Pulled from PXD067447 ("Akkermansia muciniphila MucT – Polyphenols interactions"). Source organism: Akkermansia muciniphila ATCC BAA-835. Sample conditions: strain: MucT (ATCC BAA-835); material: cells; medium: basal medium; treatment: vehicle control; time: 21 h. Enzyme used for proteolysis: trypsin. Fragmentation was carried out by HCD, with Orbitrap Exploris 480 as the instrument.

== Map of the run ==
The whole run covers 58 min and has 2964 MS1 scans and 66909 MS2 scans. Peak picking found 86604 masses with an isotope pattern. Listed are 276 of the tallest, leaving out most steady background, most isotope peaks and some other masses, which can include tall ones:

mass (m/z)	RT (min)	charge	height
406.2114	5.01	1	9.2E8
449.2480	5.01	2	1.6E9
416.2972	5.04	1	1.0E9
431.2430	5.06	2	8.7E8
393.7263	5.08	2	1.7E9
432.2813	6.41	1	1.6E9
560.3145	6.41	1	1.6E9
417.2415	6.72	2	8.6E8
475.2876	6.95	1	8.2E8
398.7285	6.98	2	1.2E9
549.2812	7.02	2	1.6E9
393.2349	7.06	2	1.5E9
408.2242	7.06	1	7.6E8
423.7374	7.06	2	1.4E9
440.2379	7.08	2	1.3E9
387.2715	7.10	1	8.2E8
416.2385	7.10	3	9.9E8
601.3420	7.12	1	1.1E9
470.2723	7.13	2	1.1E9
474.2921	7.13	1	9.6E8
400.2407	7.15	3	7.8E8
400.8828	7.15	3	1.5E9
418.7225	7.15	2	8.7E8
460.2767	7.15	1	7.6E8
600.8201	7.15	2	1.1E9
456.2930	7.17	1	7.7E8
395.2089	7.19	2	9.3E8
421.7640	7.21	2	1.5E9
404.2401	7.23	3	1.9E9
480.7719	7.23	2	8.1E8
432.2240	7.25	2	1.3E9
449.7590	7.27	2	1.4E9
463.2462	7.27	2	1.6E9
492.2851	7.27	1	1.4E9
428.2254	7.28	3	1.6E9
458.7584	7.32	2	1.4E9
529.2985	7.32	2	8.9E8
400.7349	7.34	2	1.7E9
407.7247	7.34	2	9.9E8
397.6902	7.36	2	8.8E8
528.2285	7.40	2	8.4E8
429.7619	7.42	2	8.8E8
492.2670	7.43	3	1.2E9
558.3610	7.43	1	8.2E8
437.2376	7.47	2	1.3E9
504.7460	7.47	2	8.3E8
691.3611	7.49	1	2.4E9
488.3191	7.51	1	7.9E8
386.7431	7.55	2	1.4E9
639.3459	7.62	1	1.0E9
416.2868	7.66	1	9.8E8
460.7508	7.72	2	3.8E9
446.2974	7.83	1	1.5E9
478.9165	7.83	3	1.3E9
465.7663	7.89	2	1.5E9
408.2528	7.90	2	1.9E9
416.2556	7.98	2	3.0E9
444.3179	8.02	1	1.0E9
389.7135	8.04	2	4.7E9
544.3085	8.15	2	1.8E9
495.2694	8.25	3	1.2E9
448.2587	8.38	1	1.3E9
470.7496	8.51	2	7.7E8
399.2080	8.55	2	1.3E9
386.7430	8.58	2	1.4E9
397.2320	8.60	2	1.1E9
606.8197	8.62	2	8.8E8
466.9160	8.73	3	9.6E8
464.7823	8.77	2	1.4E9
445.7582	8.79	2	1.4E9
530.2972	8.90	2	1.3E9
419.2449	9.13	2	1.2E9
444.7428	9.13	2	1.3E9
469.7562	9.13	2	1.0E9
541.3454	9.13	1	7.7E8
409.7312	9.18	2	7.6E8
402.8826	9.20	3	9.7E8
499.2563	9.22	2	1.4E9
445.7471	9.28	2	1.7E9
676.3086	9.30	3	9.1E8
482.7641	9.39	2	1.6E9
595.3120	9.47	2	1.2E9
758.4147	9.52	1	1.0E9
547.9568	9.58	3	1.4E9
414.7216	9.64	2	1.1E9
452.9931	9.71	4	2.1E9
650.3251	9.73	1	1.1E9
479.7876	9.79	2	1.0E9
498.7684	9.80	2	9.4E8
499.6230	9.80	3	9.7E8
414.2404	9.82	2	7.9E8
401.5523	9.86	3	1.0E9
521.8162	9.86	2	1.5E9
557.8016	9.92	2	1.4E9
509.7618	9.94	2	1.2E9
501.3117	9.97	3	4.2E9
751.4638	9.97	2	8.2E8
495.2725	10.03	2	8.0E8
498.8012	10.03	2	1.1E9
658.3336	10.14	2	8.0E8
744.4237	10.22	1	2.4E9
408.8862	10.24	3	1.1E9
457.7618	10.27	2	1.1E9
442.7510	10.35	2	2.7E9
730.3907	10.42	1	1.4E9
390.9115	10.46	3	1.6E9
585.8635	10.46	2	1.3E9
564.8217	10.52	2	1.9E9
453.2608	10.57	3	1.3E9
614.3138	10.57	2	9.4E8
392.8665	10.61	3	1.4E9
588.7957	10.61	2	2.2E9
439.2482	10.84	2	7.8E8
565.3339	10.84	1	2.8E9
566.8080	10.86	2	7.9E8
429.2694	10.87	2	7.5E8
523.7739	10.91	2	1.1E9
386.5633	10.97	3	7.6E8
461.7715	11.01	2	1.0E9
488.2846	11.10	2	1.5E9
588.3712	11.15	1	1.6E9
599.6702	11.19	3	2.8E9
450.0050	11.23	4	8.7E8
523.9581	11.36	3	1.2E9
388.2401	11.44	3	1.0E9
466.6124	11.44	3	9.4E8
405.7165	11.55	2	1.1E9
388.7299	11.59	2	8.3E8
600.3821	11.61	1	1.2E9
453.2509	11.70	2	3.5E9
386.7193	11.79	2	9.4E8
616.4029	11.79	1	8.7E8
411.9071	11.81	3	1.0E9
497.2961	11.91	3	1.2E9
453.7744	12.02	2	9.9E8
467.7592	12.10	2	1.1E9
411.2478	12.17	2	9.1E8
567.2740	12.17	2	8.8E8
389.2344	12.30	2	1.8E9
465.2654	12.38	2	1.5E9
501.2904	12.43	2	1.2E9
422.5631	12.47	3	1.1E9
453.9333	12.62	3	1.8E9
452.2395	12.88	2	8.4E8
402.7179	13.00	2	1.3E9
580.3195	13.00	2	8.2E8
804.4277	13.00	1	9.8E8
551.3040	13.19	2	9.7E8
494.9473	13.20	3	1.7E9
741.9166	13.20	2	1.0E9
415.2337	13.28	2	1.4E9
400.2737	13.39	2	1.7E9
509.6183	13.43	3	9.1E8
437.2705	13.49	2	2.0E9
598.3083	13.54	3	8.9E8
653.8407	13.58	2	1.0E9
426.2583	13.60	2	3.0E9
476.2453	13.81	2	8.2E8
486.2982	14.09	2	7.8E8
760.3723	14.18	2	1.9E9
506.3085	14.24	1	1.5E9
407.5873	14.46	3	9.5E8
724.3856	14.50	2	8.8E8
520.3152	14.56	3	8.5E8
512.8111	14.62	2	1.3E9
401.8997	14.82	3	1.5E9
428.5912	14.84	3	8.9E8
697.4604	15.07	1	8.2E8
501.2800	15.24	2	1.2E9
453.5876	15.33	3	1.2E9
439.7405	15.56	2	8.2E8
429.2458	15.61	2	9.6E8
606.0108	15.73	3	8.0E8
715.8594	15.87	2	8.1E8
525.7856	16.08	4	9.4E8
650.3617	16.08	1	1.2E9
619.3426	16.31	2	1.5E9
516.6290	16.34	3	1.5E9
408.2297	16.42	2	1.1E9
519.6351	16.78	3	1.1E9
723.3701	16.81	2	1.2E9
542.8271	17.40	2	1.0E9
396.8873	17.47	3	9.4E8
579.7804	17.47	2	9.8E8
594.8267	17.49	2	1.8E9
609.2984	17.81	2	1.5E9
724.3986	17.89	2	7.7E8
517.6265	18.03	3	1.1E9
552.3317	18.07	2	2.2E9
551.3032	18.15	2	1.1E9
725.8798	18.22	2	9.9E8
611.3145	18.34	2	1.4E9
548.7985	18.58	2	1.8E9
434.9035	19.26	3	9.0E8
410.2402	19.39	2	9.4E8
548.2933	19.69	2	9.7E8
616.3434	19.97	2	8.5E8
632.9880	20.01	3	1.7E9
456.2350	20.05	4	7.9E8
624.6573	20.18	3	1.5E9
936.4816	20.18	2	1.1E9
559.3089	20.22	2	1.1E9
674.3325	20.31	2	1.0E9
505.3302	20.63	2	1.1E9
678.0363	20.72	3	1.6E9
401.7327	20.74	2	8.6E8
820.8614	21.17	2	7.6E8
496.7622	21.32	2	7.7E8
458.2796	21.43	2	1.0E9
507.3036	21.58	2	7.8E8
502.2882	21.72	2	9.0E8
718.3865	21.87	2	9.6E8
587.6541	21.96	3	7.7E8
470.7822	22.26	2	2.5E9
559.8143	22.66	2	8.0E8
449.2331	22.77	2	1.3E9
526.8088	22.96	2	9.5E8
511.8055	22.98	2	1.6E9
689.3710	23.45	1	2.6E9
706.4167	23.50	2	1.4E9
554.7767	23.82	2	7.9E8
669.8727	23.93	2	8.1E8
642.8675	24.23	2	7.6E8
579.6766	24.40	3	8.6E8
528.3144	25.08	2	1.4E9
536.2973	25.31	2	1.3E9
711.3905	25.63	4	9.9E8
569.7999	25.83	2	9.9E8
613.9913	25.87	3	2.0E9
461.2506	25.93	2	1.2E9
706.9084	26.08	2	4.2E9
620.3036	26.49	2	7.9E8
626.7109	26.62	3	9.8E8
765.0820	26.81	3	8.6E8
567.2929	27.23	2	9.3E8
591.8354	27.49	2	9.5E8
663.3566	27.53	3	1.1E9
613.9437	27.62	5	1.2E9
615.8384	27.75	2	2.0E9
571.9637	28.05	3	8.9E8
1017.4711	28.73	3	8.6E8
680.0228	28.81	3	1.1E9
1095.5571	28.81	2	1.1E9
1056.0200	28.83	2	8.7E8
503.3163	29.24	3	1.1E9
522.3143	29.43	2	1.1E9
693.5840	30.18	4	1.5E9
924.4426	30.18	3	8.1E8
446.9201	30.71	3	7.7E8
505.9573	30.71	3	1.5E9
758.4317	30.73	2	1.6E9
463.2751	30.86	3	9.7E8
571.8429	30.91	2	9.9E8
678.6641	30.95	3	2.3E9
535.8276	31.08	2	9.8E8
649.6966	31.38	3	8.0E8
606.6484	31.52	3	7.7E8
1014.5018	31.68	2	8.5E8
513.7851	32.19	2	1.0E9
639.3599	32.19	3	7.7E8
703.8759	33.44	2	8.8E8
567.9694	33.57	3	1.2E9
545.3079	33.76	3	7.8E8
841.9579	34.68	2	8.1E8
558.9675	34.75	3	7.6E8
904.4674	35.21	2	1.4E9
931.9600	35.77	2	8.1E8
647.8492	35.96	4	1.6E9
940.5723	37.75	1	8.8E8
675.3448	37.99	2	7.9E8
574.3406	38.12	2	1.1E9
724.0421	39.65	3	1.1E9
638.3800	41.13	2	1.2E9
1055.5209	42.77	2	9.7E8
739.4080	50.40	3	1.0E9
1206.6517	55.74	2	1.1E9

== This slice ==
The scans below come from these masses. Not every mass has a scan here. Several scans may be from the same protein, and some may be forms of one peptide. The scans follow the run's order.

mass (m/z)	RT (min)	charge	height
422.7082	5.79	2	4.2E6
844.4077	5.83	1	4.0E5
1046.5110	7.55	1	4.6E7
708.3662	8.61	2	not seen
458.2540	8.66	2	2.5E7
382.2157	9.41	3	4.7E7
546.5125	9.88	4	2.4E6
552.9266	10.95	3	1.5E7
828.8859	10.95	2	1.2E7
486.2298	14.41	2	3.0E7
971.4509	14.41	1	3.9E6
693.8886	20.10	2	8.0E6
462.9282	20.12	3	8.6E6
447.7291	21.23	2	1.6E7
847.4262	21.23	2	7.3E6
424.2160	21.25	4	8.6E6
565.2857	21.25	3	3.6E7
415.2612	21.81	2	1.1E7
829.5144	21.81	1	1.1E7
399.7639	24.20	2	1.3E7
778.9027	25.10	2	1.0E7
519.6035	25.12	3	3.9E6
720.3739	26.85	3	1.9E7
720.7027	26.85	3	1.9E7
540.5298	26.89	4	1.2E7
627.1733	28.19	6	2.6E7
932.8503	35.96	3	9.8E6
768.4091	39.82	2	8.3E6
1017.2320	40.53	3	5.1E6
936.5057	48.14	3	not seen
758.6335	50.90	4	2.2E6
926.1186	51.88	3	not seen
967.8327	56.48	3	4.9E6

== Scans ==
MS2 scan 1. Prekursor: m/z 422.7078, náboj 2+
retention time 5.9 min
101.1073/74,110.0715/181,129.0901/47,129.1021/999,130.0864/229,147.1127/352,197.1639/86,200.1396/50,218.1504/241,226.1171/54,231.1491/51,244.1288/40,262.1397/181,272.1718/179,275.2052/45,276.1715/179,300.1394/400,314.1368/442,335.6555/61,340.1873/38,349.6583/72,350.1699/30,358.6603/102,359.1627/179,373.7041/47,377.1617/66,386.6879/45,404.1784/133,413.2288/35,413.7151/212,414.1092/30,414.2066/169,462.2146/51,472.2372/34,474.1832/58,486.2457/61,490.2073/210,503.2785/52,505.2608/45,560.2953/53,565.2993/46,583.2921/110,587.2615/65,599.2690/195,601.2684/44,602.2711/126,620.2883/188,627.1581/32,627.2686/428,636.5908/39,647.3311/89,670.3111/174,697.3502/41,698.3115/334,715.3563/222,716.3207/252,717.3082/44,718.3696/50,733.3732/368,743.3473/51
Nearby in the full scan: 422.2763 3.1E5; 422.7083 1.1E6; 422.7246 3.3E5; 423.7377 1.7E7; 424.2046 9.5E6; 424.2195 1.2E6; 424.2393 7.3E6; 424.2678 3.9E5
Annotated peaks:
y1: 147.1127
y2: 218.1504
y4: 486.2457
y5: 601.2684
b3: 359.1627
b4: 490.2073
b5: 627.2686
b5++: 314.1368
b6: 698.3115
b6++: 349.6583
y1-H2O: 129.1021
y1-NH3: 130.0864
y2-H2O: 200.1396
a4: 462.2146
a5: 599.2690
a6: 670.3111
immonium K: 101.1073
immonium H: 110.0715
What it could be: {"SRDMHAK": 0.98}

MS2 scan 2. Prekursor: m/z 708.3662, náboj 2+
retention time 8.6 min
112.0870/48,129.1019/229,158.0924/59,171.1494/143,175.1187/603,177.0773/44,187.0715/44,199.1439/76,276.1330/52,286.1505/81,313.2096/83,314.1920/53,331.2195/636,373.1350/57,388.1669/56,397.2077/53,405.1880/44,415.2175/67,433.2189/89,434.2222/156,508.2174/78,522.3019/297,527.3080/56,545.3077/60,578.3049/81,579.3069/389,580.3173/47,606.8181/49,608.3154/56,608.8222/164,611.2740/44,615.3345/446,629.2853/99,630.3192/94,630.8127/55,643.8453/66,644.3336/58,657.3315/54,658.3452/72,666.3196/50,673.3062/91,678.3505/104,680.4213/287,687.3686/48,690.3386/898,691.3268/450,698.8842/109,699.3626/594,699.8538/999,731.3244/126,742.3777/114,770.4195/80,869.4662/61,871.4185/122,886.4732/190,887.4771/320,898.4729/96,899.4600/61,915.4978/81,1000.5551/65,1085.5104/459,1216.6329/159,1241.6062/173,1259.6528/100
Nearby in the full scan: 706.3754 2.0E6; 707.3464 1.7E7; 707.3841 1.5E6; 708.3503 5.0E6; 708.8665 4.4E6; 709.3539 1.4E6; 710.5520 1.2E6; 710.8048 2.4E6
Annotated peaks:
y1: 175.1187
y2: 331.2195
y4: 545.3077
y7: 915.4978
y8++: 522.3019
y10++: 615.3345
b2: 187.0715
b4: 373.1350
b6: 629.2853
b7: 742.3777
b8: 871.4185
b10: 1085.5104
b11: 1241.6062
y1-NH3: 158.0924
y2-H2O: 313.2096
y2-NH3: 314.1920
y4-H2O: 527.3080
y5-NH3: 657.3315
y6-NH3: 770.4195
y7-NH3: 898.4729
y9-NH3++: 578.3049
y10-NH3++: 606.8181
b6-H2O: 611.2740
precursor-H2O++: 699.3626
precursor-NH3++: 699.8538
immonium R-NH3: 112.0870
What it could be: {"GEGEKQIEVDRR": 0.99}

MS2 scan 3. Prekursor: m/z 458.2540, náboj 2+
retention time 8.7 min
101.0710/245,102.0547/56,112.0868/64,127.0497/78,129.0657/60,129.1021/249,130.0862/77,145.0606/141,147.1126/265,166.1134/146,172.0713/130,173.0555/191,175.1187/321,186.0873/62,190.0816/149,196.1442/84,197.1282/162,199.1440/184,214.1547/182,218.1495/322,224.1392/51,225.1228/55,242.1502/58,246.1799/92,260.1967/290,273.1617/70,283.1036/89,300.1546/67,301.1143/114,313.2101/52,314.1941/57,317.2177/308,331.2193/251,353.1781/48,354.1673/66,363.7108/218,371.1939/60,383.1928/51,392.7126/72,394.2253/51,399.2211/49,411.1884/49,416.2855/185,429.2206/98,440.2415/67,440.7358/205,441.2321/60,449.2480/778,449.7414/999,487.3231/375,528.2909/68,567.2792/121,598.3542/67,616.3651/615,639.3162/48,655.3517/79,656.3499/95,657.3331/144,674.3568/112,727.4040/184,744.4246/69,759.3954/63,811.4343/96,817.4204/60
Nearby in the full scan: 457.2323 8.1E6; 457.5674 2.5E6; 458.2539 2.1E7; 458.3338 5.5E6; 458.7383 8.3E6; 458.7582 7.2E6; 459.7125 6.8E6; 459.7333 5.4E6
Compared with scan 2, the neutral mass is about 500.22 Da lighter. Shared peaks include that scan's y1 and y2. Moved by the same mass: scan 2's b7 to 242.1502 (b2 here), b8 to 371.1939 (b3 here).
Annotated peaks:
y1: 175.1187
y2: 331.2193
y4++: 273.1617
y5: 674.3568
y6++: 394.2253
b2: 242.1502
b3: 371.1939
y2-H2O: 313.2101
y2-NH3: 314.1941
y3-NH3: 429.2206
y4-NH3: 528.2909
y5-H2O: 656.3499
y5-NH3: 657.3331
b2-H2O: 224.1392
b2-NH3: 225.1228
b3-H2O: 353.1781
b3-NH3: 354.1673
b5-H2O: 567.2792
a1: 101.0710
a2: 214.1547
precursor-H2O++: 449.2480
precursor-NH3++: 449.7414
immonium E: 102.0547
immonium R-NH3: 112.0868
What it could be: {"QIEVDRR": 0.99}
Likely also present: DGQEAVVAK/2 at m/z 458.74, with y1 147.1126, b2 173.0555, y2 218.1495, b3 301.1143, y3 317.2177, y4 416.2855, y5 487.3231, y6 616.3651, y7 744.4246

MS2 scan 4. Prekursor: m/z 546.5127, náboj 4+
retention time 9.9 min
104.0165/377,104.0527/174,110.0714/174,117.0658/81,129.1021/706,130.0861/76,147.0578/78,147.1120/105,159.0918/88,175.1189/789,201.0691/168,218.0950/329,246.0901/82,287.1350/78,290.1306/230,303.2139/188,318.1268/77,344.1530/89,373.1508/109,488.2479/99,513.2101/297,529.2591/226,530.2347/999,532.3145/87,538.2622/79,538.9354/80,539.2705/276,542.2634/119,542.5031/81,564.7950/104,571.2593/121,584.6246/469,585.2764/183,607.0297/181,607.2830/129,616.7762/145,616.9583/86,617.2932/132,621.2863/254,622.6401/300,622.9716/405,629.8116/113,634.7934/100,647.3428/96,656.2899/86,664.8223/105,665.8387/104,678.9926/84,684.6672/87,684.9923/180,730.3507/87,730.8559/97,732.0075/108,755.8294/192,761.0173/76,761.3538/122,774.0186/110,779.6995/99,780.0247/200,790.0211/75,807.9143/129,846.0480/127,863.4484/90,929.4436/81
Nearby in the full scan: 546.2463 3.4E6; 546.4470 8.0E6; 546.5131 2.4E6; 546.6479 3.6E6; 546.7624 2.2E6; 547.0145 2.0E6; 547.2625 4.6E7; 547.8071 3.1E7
Annotated peaks:
y1: 175.1189
y19++: 807.9143
y19+++: 538.9354
y20+++: 584.6246
y21+++: 622.6401
y22+++: 684.6672
b2: 318.1268
b15++: 755.8294
y16-NH3++: 607.2830
a2: 290.1306
precursor-NH3++++: 542.2634
immonium M: 104.0527
immonium H: 110.0714
immonium W: 159.0918
y21+++ 13C: 622.9716
What it could be: {"MWNHLDRQGGGSGGGKGGGGAAR": 0.65}

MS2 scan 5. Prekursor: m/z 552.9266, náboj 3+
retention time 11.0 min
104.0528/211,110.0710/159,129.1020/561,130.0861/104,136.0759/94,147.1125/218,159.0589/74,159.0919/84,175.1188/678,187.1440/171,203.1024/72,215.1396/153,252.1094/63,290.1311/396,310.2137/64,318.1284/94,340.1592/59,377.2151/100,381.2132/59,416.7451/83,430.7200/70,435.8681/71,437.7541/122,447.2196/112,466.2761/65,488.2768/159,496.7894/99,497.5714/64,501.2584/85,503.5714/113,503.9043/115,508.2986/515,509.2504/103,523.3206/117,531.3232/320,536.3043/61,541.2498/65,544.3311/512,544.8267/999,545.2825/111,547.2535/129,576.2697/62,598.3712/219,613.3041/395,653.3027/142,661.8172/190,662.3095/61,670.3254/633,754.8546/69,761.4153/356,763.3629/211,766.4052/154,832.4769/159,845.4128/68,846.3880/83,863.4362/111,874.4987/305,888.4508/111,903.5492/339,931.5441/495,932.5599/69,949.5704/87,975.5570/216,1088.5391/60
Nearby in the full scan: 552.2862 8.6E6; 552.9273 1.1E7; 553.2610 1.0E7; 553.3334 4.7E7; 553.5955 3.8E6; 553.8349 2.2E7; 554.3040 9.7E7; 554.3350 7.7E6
Annotated peaks:
y1: 147.1125
y8: 576.2697
y10++: 430.7200
y12: 1088.5391
y13++: 613.3041
y14++: 670.3254
y14+++: 447.2196
y15++: 763.3629
b2: 318.1284
b8++: 541.2498
y1-H2O: 129.1020
y1-NH3: 130.0861
y14-NH3++: 661.8172
y15-NH3++: 754.8546
a2: 290.1311
precursor-NH3+++: 547.2535
immonium M: 104.0528
immonium H: 110.0710
immonium W: 159.0919
What it could be: {"MWNHLDRQGGGSGGGK": 0.90}

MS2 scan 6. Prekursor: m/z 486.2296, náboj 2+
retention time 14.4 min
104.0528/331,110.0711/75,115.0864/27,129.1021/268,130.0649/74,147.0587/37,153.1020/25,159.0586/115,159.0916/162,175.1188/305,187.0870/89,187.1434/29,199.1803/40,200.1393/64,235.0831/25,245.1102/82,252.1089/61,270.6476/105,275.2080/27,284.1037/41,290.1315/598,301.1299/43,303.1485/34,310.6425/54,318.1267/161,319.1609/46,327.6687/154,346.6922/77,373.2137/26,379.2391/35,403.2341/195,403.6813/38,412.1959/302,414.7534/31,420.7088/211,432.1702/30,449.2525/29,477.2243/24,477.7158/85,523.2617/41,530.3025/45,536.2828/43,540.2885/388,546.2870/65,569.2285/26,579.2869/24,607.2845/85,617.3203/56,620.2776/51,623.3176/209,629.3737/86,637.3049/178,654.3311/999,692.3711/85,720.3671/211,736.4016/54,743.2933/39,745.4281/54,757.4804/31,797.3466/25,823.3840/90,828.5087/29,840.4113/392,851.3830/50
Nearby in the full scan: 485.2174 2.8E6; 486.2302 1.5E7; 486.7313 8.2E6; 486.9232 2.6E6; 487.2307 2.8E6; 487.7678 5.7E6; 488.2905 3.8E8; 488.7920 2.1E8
Compared with scan 5, the neutral mass is about 685.31 Da lighter. Recurring here: that scan's b2. Shifted by that mass, divided by the ion's charge: that scan's y12 to 403.2341 (y3 here), y13++ to 270.6476 (y4++ here), y14++ to 327.6687 (y5++ here), y15++ to 420.7088 (y6++ here).
Annotated peaks:
y1: 175.1188
y3: 403.2341
y4: 540.2885
y4++: 270.6476
y5: 654.3311
y5++: 327.6687
y6: 840.4113
y6++: 420.7088
b2: 318.1267
b3: 432.1702
b4: 569.2285
b6: 797.3466
y4-NH3: 523.2617
y5-NH3: 637.3049
y6-NH3: 823.3840
y6-NH3++: 412.1959
a2: 290.1315
precursor-H2O++: 477.2243
precursor-NH3++: 477.7158
internal NH: 252.1089
internal WN: 301.1299
immonium M: 104.0528
immonium H: 110.0711
immonium W: 159.0916
What it could be: {"MWNHLDR": 0.99}

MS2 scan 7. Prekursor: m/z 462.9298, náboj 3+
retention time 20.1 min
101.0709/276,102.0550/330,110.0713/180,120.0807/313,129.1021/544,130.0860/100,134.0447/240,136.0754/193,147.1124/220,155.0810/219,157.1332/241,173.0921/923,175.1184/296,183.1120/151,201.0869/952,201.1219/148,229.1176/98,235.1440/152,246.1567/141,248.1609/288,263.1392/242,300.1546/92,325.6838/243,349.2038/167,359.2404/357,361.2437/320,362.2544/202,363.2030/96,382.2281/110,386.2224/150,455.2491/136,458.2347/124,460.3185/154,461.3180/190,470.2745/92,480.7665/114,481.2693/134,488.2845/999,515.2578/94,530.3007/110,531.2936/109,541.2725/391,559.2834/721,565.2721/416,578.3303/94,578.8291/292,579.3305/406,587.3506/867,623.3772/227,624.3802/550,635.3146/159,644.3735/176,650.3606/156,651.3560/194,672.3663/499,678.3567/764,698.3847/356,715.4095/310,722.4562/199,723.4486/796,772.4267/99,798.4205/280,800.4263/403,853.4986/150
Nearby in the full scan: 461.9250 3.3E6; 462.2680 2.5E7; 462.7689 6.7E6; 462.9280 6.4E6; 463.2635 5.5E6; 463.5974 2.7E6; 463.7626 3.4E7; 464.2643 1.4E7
Annotated peaks:
y1: 175.1184
y2: 246.1567
y3: 359.2404
y4: 488.2845
y5: 587.3506
y6: 715.4095
b4: 458.2347
b5: 559.2834
b6: 672.3663
b7: 800.4263
y4-H2O: 470.2745
y6-NH3: 698.3847
y6-H2O++: 349.2038
b5-H2O: 541.2725
a6: 644.3735
a7: 772.4267
immonium Q: 101.0709
immonium E: 102.0550
What it could be: {"TREATLQVELAR": 0.99}

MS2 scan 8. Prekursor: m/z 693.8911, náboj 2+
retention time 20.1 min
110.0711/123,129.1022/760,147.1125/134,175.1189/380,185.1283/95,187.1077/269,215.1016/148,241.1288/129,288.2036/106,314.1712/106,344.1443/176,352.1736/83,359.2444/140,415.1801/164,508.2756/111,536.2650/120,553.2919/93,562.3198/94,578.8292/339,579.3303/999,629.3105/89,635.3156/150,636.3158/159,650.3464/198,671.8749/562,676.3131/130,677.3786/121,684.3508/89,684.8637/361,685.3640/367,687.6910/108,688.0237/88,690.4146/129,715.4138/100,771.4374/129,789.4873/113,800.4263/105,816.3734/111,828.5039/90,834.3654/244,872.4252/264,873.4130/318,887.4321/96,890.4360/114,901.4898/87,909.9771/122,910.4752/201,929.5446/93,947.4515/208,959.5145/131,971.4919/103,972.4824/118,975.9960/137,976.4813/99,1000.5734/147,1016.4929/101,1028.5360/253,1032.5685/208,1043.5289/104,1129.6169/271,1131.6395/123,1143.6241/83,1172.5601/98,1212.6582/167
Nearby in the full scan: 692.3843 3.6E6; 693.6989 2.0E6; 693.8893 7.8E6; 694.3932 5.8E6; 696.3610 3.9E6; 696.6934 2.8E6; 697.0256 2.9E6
The same neutral mass as scan 7, in a different charge state and at about the same time. The peaks in common include scan 7's b7, y1, y3 and y6.
Annotated peaks:
y1: 175.1189
y3: 359.2444
y6: 715.4138
y7: 828.5039
y8: 929.5446
y9: 1000.5734
y10: 1129.6169
b7: 800.4263
b9: 1028.5360
b11: 1212.6582
b2-NH3: 241.1288
b10-H2O++: 562.3198
precursor-NH3++: 685.3640
internal ELA: 314.1712
What it could be: {"TREATLQVELAR": 0.99}
Likely also present: KMTAEDSALVNEVKDKTAK/3 at m/z 693.37, with y1 147.1125, y6 690.4146, y7 789.4873, b8 834.3654, b9 947.4515, y9 1032.5685, y10 1131.6395

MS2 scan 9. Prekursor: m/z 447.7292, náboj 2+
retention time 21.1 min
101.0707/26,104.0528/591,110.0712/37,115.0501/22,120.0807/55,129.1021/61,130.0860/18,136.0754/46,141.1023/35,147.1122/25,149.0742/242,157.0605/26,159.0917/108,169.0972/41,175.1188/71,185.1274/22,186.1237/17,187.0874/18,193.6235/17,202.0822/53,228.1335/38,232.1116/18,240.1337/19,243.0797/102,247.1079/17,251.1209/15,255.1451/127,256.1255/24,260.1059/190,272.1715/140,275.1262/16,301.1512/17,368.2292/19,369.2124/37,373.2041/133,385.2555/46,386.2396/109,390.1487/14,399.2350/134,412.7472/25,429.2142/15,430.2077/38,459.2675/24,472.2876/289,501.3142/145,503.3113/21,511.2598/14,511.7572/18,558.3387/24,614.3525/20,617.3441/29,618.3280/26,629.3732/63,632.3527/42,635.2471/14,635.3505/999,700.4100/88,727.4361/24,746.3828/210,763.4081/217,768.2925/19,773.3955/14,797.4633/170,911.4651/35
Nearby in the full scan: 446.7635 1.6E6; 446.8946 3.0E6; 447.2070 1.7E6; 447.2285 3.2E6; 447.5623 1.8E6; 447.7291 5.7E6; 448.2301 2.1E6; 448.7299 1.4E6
Annotated peaks:
y1: 175.1188
y2: 272.1715
y3: 385.2555
y4: 472.2876
y5: 635.3505
y6: 763.4081
b2: 260.1059
y2-NH3: 255.1451
y3-NH3: 368.2292
y4-NH3++: 228.1335
y5-H2O: 617.3441
y5-NH3: 618.3280
y6-NH3: 746.3828
y6-H2O++: 373.2041
b2-NH3: 243.0797
a2: 232.1116
immonium Q: 101.0707
immonium M: 104.0528
immonium Y: 136.0754
What it could be: {"MQYSLPR": 0.99}

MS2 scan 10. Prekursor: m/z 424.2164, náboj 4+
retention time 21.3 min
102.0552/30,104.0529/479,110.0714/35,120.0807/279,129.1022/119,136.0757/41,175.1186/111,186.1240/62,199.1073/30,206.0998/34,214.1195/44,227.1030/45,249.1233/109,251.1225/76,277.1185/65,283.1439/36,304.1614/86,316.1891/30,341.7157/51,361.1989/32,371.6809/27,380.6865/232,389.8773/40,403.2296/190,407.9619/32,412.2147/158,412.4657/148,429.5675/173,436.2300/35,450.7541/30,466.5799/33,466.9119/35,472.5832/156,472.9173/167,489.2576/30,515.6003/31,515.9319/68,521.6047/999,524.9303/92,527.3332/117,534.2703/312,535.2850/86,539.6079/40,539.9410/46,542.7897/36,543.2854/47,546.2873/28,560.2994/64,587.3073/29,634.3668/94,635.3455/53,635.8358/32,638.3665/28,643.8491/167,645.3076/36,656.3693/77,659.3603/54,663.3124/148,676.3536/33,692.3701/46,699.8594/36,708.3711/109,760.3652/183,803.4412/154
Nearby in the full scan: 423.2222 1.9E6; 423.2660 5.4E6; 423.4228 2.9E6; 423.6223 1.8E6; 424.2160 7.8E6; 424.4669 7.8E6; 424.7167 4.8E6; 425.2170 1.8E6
Annotated peaks:
y1: 175.1186
y2: 304.1614
y3: 403.2296
y4: 534.2703
y5: 663.3124
y6: 760.3652
y6++: 380.6865
y9++: 587.3073
y10++: 643.8491
y10+++: 429.5675
y11++: 708.3711
y11+++: 472.5832
y12+++: 521.6047
y5-H2O: 645.3076
y6-H2O++: 371.6809
y11-NH3++: 699.8594
a2: 251.1225
internal PE-CO: 199.1073
internal PE: 227.1030
internal FE-CO: 249.1233
internal FE: 277.1185
internal IREK: 527.3332
immonium E: 102.0552
immonium M: 104.0529
immonium F: 120.0807
y11+++ 13C: 472.9173
What it could be: {"MFEIREKPEMVER": 0.99}

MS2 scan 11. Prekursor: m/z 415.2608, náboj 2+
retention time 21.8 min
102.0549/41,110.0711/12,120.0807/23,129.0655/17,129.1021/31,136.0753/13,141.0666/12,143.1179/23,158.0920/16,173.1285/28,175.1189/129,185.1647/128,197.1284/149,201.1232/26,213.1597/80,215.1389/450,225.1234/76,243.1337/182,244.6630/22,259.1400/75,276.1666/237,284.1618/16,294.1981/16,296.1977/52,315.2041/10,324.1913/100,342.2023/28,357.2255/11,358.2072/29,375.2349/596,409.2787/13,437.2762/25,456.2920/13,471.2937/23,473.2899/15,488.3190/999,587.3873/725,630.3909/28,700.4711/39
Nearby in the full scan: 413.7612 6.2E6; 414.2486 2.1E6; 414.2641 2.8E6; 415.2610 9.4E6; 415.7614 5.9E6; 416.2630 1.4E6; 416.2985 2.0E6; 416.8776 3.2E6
Annotated peaks:
y1: 175.1189
y2: 276.1666
y3: 375.2349
y4: 488.3190
y4++: 244.6630
y5: 587.3873
y5++: 294.1981
y6: 700.4711
b2: 243.1337
b3: 342.2023
y1-NH3: 158.0920
y2-NH3: 259.1400
y3-H2O: 357.2255
y3-NH3: 358.2072
y4-NH3: 471.2937
b2-H2O: 225.1234
b3-H2O: 324.1913
b4-H2O: 437.2762
a1: 102.0549
a2: 215.1389
internal VT-CO: 173.1285
internal LV-CO: 185.1647
internal VT: 201.1232
internal LV: 213.1597
What it could be: {"ELVLVTR": 0.99}

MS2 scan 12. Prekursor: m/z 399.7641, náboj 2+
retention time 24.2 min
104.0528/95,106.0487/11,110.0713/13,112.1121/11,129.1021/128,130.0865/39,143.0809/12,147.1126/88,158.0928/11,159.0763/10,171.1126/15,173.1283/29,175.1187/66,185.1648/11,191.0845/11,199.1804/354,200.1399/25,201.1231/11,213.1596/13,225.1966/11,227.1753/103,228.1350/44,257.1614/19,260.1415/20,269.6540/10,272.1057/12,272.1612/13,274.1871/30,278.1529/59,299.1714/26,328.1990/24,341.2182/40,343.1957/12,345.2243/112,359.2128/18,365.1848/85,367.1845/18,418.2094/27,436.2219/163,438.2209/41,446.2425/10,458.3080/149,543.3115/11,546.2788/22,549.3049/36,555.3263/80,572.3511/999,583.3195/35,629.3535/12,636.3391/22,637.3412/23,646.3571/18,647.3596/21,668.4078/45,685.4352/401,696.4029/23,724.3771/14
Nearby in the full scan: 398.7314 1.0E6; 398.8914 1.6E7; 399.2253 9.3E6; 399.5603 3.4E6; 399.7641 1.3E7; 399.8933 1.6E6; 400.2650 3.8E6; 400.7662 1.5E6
Annotated peaks:
y1: 175.1187
y2: 274.1871
y3: 345.2243
y4: 458.3080
y5: 572.3511
y6: 685.4352
b2: 227.1753
b3: 341.2182
y1-NH3: 158.0928
y2-NH3: 257.1614
y3-NH3: 328.1990
y5-NH3: 555.3263
y6-NH3: 668.4078
a2: 199.1804
internal AV: 171.1126
internal LN-CO: 200.1399
internal LN: 228.1350
internal NLA: 299.1714
What it could be: {"ILNLAVR": 0.99}
Likely also present: MKVLSSLASMK/3 at m/z 398.89, with y1 147.1126, b2 260.1415, y2 278.1529, b3 359.2128, y3 365.1848, y4 436.2219, y5 549.3049, y6 636.3391, b6 646.3571

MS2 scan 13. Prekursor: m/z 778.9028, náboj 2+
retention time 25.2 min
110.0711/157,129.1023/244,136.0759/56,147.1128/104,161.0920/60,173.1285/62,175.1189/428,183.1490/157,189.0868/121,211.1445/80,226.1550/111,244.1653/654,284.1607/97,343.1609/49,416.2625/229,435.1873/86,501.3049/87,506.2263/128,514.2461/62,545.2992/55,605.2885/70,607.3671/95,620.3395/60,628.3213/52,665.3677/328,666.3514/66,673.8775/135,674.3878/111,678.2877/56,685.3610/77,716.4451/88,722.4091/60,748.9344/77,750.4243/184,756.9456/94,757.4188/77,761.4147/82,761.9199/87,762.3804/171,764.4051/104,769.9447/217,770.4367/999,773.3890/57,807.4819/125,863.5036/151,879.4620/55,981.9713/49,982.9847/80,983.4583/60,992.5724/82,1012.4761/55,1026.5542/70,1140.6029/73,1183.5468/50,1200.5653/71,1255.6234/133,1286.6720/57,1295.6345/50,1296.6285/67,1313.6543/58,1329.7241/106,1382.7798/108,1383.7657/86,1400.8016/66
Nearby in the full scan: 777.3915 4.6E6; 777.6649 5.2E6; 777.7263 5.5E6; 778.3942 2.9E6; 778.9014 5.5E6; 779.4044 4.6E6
Annotated peaks:
y1: 147.1128
y2: 244.1653
y5: 501.3049
y8: 863.5036
y9: 1026.5542
y10: 1140.6029
y11: 1255.6234
y11++: 628.3213
b2: 189.0868
b11: 1200.5653
b12: 1313.6543
y1-H2O: 129.1023
y2-H2O: 226.1550
b3-H2O: 284.1607
b11-NH3: 1183.5468
b12-H2O: 1295.6345
b12-NH3: 1296.6285
a2: 161.0920
internal IDN: 343.1609
internal IDNY: 506.2263
immonium Y: 136.0759
What it could be: {"STIDNYFSKGSIPK": 0.99}

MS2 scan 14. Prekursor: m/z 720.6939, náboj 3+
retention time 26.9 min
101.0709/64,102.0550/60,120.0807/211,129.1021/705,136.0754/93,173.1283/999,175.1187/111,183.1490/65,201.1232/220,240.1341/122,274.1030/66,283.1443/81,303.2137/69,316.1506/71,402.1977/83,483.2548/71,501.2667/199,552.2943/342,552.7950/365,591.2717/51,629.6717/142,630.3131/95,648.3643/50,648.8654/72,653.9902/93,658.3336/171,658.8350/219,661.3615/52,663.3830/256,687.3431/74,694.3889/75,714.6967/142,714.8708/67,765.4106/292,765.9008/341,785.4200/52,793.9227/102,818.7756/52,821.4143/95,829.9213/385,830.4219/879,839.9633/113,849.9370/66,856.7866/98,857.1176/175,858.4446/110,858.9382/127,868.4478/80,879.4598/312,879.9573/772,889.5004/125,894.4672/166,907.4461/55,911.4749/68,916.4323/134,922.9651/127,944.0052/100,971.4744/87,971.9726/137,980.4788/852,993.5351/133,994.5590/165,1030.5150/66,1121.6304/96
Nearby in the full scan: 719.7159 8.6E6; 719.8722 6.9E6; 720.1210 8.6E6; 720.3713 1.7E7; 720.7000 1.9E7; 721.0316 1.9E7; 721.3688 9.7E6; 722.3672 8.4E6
Annotated peaks: -
What it could be: no reliable match

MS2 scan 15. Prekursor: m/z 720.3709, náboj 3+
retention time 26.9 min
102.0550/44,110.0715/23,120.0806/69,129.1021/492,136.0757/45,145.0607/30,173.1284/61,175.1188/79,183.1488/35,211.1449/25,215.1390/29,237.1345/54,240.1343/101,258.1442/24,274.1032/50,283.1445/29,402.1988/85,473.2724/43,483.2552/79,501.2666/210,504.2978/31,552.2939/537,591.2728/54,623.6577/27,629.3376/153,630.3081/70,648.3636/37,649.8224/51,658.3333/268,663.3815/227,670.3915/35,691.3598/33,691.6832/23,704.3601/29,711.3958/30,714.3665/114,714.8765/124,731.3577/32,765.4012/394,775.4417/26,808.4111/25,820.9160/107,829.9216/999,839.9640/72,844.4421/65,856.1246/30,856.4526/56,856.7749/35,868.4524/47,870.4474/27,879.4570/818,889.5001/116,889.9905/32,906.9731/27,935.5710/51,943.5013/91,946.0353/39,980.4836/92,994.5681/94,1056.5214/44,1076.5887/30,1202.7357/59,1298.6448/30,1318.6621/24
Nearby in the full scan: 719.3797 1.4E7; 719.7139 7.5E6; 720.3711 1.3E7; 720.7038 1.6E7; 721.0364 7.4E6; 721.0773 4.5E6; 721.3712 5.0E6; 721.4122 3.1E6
Annotated peaks:
y1: 175.1188
y5: 591.2728
y6: 704.3601
y10++: 552.2939
y12++: 658.3333
y13++: 714.8765
y14++: 765.4012
y15++: 829.9216
y16++: 879.4570
y17++: 943.5013
y17+++: 629.3376
y19+++: 691.3598
b2: 145.0607
b3: 274.1032
b4: 402.1988
b5: 501.2666
b6: 630.3081
b7: 731.3577
b8: 844.4421
b10: 1056.5214
y12-NH3: 1298.6448
y12-NH3++: 649.8224
y15-H2O++: 820.9160
y16-H2O++: 870.4474
b5-H2O: 483.2552
a5: 473.2724
precursor-H2O+++: 714.3665
internal LP-CO: 183.1488
internal LP: 211.1449
internal TL: 215.1390
internal EK-H2O: 240.1343
internal EK: 258.1442
immonium E: 102.0550
What it could be: {"SGEKVETLPDGSVRIPGMMR": 0.99}

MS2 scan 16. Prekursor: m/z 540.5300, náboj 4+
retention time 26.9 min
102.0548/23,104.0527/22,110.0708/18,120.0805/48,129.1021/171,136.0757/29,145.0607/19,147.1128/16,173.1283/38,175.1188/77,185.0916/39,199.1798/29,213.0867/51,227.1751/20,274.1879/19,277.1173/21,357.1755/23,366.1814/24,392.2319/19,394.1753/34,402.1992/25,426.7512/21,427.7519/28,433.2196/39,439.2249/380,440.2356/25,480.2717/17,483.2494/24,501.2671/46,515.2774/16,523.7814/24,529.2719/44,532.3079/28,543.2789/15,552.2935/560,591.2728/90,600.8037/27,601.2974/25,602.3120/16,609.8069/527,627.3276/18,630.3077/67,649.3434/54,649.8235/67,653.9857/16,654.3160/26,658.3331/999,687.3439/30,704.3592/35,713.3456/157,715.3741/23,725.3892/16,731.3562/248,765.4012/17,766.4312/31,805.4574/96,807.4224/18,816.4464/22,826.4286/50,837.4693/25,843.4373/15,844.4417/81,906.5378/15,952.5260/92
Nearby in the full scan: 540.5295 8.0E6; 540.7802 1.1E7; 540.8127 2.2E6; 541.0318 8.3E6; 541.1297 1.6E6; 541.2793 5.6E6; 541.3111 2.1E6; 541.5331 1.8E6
Same neutral mass as scan 15, in a different charge state and at about the same time. Shared peaks include scan 15's b7, b8, y1, y5, y6, y10++, y12++ and y14++.
Annotated peaks:
y1: 175.1188
y5: 591.2728
y6: 704.3592
y8++: 480.2717
y9++: 523.7814
y10++: 552.2935
y11++: 609.8069
y12++: 658.3331
y12+++: 439.2249
y14++: 765.4012
b2: 145.0607
b4: 402.1992
b5: 501.2671
b6: 630.3077
b7: 731.3562
b7++: 366.1814
b8: 844.4417
y7-NH3: 843.4373
y11-H2O++: 600.8037
y11-NH3++: 601.2974
y12-NH3++: 649.8235
b7-H2O: 713.3456
b7-H2O++: 357.1755
b8-H2O: 826.4286
a6: 602.3120
a8: 816.4464
internal PD-CO: 185.0916
internal PD: 213.0867
immonium E: 102.0548
immonium M: 104.0527
What it could be: {"SGEKVETLPDGSVRIPGMMR": 0.99}

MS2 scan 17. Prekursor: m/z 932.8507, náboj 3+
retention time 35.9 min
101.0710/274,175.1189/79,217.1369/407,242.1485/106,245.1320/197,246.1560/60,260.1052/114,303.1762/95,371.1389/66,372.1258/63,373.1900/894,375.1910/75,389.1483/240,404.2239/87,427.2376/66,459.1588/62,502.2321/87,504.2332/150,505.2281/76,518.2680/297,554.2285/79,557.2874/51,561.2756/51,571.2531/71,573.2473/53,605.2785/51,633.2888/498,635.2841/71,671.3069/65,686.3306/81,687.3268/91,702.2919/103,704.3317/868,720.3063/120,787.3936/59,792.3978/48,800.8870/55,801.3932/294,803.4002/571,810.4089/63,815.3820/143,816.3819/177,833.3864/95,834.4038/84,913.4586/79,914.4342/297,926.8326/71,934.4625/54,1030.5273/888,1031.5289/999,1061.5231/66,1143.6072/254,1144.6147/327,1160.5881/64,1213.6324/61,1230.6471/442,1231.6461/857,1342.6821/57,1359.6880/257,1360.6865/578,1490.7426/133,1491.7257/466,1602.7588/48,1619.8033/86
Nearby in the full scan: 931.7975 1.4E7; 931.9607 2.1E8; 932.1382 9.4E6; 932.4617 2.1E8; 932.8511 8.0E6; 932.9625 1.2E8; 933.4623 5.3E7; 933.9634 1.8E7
Annotated peaks: -
What it could be: none found
Several fragments fit a peptide of similar m/z: MIQMESLVQVADNTGAR/2 at m/z 931.96, with y1 175.1189, b2 245.1320, y2 246.1560, y3 303.1762, b3 373.1900, y4 404.2239, b4 504.2332, y5 518.2680, y7 704.3317, b6 720.3063, y8 803.4002, b7 833.3864, y10 1030.5273, y11 1143.6072, y12 1230.6471, y13 1359.6880

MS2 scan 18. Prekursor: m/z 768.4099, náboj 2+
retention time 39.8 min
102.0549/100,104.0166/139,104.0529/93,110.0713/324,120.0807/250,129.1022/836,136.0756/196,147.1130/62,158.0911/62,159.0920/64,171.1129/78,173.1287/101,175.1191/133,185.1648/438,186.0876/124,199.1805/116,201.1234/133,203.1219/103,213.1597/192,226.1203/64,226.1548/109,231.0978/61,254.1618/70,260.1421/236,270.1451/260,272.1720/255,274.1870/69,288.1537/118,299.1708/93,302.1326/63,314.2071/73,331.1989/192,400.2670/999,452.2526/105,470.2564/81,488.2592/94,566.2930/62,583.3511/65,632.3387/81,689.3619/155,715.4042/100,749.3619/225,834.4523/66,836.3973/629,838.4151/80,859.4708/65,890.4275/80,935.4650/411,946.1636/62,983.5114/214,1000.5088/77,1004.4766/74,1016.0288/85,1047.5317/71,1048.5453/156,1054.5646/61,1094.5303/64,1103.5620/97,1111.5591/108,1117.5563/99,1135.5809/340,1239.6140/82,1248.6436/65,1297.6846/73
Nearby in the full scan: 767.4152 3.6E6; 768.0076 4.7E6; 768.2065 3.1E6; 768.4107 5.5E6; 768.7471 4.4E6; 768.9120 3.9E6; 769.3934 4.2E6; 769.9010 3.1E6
Annotated peaks:
y1: 175.1191
y7: 749.3619
y8: 836.3973
y9: 935.4650
y10: 1048.5453
y11: 1135.5809
b3: 288.1537
y1-NH3: 158.0911
y11-H2O: 1117.5563
b3-H2O: 270.1451
b5-H2O: 470.2564
b6-H2O: 583.3511
internal SLL: 314.2071
immonium E: 102.0549
immonium M: 104.0529
What it could be: {"SSLLSLVSGSEVMAR": 0.98}

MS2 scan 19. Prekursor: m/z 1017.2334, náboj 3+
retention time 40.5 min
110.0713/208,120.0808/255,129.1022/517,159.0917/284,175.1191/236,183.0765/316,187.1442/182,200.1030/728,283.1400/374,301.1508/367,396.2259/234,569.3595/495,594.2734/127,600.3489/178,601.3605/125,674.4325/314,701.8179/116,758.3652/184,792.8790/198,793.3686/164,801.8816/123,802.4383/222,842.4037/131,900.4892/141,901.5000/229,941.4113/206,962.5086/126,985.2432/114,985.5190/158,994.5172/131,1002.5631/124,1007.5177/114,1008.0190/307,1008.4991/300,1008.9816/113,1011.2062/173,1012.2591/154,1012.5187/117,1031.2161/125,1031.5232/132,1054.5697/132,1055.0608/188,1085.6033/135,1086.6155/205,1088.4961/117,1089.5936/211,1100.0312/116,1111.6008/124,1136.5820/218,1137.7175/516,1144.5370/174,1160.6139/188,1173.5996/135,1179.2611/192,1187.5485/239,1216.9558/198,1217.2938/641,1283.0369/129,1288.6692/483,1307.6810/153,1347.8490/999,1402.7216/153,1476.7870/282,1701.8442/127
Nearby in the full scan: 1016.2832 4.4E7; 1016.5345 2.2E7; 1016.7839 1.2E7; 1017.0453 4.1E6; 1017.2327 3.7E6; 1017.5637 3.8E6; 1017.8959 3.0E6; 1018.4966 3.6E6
Annotated peaks:
y1: 175.1191
y10: 1137.7175
y10++: 569.3595
y12: 1347.8490
y12++: 674.4325
b9: 941.4113
b11: 1187.5485
b11++: 594.2734
b13++: 701.8179
b14++: 758.3652
b15++: 801.8816
b16: 1701.8442
b15-H2O++: 792.8790
b15-NH3++: 793.3686
b16-H2O++: 842.4037
precursor-NH3+++: 1011.2062
immonium F: 120.0808
What it could be: {"GREPASNNDFVSQLSVPIPNKILNLAVR isolated at M+1": 0.90}

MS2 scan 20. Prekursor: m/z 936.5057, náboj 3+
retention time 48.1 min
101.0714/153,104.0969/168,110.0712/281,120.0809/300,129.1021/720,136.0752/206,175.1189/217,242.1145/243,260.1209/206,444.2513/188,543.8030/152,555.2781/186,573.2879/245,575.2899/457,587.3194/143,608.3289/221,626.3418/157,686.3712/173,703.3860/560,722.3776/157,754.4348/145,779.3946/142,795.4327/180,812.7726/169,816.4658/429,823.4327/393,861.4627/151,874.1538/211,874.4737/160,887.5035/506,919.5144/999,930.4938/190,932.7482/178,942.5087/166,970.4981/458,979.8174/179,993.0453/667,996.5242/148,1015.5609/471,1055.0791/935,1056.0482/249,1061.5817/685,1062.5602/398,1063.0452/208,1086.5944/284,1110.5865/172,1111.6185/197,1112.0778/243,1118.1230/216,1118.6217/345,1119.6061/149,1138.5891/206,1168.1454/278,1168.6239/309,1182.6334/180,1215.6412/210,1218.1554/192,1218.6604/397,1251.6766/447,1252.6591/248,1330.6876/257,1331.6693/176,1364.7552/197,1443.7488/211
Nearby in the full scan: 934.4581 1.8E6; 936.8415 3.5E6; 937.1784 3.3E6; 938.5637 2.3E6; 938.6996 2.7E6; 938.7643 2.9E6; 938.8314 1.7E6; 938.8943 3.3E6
Annotated peaks:
y1: 175.1189
y6: 575.2899
y7: 703.3860
y8: 816.4658
y9: 887.5035
y10: 1015.5609
y11: 1086.5944
y11++: 543.8030
y12: 1215.6412
y12++: 608.3289
y13: 1330.6876
y14: 1443.7488
y14++: 722.3776
y18++: 919.5144
y19++: 993.0453
y20++: 1061.5817
y21++: 1118.1230
y22++: 1182.6334
y23++: 1218.1554
b3: 260.1209
b5: 444.2513
b6: 573.2879
b7: 686.3712
b8: 823.4327
b9: 970.4981
b11: 1138.5891
b12: 1251.6766
b12++: 626.3418
b13: 1364.7552
b16++: 861.4627
b19++: 996.5242
b3-H2O: 242.1145
b6-H2O: 555.2781
a8: 795.4327
a9: 942.5087
a11: 1110.5865
precursor-H2O+++: 930.4938
immonium Q: 101.0714
immonium H: 110.0712
immonium F: 120.0809
y21++ 13C: 1118.6217
y23++ 13C: 1218.6604
What it could be: {"TSALAELHFPAIILDEAQAIKNAGSAR": 0.99}

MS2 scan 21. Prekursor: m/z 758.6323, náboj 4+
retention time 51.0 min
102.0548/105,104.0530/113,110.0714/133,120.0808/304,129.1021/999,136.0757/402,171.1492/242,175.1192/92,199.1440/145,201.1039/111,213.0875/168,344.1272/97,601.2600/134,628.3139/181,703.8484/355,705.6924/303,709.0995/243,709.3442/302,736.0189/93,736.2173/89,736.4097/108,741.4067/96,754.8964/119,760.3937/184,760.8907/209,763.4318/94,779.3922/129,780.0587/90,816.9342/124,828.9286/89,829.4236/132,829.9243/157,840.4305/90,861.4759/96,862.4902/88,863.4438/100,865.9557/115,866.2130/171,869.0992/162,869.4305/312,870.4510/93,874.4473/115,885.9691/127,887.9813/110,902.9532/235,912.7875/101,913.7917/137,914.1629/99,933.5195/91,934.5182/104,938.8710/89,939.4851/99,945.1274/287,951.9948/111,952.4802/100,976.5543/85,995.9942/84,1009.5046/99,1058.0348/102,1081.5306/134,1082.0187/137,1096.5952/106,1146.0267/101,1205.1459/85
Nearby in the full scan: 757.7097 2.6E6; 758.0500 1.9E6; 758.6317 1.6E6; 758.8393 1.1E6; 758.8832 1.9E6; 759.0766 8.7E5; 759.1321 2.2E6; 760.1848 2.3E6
Annotated peaks:
y1: 175.1192
y12++: 703.8484
y13++: 760.3937
y14++: 816.9342
y15++: 874.4473
y16++: 902.9532
y18++: 995.9942
y20++: 1081.5306
y21++: 1146.0267
y24+++: 869.0992
y25+++: 912.7875
y26+++: 945.1274
y26++++: 709.0995
b2: 199.1440
b17++: 870.4510
a2: 171.1492
immonium E: 102.0548
immonium M: 104.0530
y26++++ 13C: 709.3442
y13++ 13C: 760.8907
y24+++ 13C: 869.4305
What it could be: {"VVPMSVKEGNGEGDLLNACVEMLESRVR": 0.90}

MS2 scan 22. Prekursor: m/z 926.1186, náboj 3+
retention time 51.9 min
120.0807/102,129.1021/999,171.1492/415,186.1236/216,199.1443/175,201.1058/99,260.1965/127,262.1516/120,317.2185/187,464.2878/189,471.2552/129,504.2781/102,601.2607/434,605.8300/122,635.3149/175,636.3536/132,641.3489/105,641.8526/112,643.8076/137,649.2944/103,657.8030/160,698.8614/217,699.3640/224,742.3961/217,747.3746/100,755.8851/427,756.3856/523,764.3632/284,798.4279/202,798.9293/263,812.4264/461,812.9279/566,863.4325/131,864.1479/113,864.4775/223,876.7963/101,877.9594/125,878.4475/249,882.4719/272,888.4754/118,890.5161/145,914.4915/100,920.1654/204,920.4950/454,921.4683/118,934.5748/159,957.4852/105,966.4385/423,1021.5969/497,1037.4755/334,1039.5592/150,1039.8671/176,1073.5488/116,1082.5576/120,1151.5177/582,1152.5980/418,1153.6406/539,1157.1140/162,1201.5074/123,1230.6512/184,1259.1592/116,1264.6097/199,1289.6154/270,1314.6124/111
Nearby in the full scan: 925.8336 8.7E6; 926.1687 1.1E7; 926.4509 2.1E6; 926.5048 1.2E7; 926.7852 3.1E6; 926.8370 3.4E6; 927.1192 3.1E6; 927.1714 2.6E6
Annotated peaks:
y2: 262.1516
y4: 504.2781
y5: 635.3149
y6: 764.3632
y7: 863.4325
y8: 966.4385
y9: 1037.4755
y10: 1151.5177
y11: 1264.6097
y24++: 1289.6154
b2: 199.1443
a2: 171.1492
What it could be: {"VVPMSVKEGNGEGDLLNACVEMLESR": 0.90}

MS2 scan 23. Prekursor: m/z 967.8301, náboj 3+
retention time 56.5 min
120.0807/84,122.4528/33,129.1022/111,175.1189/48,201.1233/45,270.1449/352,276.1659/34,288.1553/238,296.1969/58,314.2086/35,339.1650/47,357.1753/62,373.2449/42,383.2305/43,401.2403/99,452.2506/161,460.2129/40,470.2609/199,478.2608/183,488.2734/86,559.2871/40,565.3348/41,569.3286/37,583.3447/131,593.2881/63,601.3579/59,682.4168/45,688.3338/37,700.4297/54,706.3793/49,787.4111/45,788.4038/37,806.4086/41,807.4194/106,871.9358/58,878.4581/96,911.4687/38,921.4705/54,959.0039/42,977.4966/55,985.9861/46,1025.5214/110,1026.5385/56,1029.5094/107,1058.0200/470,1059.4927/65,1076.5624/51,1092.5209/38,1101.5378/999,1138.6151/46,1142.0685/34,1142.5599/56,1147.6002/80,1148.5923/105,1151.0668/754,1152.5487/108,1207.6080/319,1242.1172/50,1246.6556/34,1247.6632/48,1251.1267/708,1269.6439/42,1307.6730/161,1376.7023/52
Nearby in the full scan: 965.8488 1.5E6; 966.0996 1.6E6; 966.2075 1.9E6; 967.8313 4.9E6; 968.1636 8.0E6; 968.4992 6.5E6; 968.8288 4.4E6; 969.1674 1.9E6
Annotated peaks:
y1: 175.1189
y2: 276.1659
y4: 478.2608
y5: 593.2881
y6: 706.3793
y7: 807.4194
y8: 878.4581
y9: 1025.5214
y10: 1138.6151
y11: 1269.6439
y14++: 806.4086
y15++: 871.9358
y16++: 921.4705
y17++: 985.9861
y18++: 1029.5094
y19++: 1058.0200
y20++: 1101.5378
y21++: 1151.0668
y22++: 1207.6080
y23++: 1251.1267
y24++: 1307.6730
b3: 288.1553
b4: 401.2403
b5: 488.2734
b6: 601.3579
b7: 700.4297
y20-H2O++: 1092.5209
y21-H2O++: 1142.0685
y21-NH3++: 1142.5599
y23-H2O++: 1242.1172
b3-H2O: 270.1449
b4-H2O: 383.2305
b5-H2O: 470.2609
b6-H2O: 583.3447
b7-H2O: 682.4168
a4: 373.2449
internal SL: 201.1233
internal SLL-H2O: 296.1969
internal SLL: 314.2086
immonium F: 120.0807
What it could be: {"SSLLSLVSGSEVMARDMLFATLDTTTR": 0.99}

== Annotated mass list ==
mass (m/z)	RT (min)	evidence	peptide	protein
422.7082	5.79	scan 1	SRDMHAK	hflX
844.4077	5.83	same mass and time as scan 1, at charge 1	SRDMHAK	hflX
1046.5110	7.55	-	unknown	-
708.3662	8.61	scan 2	GEGEKQIEVDRR	hflX
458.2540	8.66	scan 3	QIEVDRR	hflX
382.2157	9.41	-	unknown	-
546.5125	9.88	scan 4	MWNHLDRQGGGSGGGKGGGGAAR (uncertain)	hflX, if the peptide is right
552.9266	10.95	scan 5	MWNHLDRQGGGSGGGK	hflX
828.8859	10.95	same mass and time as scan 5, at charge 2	MWNHLDRQGGGSGGGK	hflX
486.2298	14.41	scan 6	MWNHLDR	hflX
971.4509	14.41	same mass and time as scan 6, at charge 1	MWNHLDR	hflX
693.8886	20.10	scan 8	TREATLQVELAR	hflX
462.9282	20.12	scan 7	TREATLQVELAR	hflX
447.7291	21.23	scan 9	MQYSLPR	hflX
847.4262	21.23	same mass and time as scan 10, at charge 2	MFEIREKPEMVER	hflX
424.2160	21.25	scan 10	MFEIREKPEMVER	hflX
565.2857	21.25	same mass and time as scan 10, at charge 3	MFEIREKPEMVER	hflX
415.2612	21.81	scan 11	ELVLVTR	hflX
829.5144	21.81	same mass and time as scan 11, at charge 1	ELVLVTR	hflX
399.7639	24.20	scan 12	ILNLAVR	Uncharacterized protein (B2UM37)
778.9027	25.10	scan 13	STIDNYFSKGSIPK	Uncharacterized protein (B2UM37)
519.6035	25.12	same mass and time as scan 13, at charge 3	STIDNYFSKGSIPK	Uncharacterized protein (B2UM37)
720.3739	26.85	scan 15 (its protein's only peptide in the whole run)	SGEKVETLPDGSVRIPGMMR	HlyC/CorC family transporter (B2UNA8) (rests on one peptide)
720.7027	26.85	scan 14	unknown	-
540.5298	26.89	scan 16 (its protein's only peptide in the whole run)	SGEKVETLPDGSVRIPGMMR	HlyC/CorC family transporter (B2UNA8) (rests on one peptide)
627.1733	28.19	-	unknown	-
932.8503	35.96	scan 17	unknown	-
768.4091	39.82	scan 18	SSLLSLVSGSEVMAR	hflX
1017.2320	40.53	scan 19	GREPASNNDFVSQLSVPIPNKILNLAVR isolated at M+1	Uncharacterized protein (B2UM37)
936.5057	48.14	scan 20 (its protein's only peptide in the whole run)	TSALAELHFPAIILDEAQAIKNAGSAR	Non-specific serine/threonine protein kinase (B2UQL8) (rests on one peptide)
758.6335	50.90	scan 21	VVPMSVKEGNGEGDLLNACVEMLESRVR	hflX
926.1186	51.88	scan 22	VVPMSVKEGNGEGDLLNACVEMLESR	hflX
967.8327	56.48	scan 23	SSLLSLVSGSEVMARDMLFATLDTTTR	hflX

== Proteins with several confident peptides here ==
- Scans 1, 2, 3, 5, 6, 7, 8, 9, 10, 11, 18, 21, 22 and 23: 13 peptides of GTPase HflX (hflX, B2UPE7). These scans cover residues 1-13, 55-61, 123-141, 145-160, 168-179, 191-197, 225-251 and 356-383 of its 437 residues. Scan 4 may belong here too.
- Scans 12, 13 and 19: 3 peptides of Uncharacterized protein (Amuc_1663, B2UM37). These scans cover residues 35-48 and 60-87 of its 118 residues.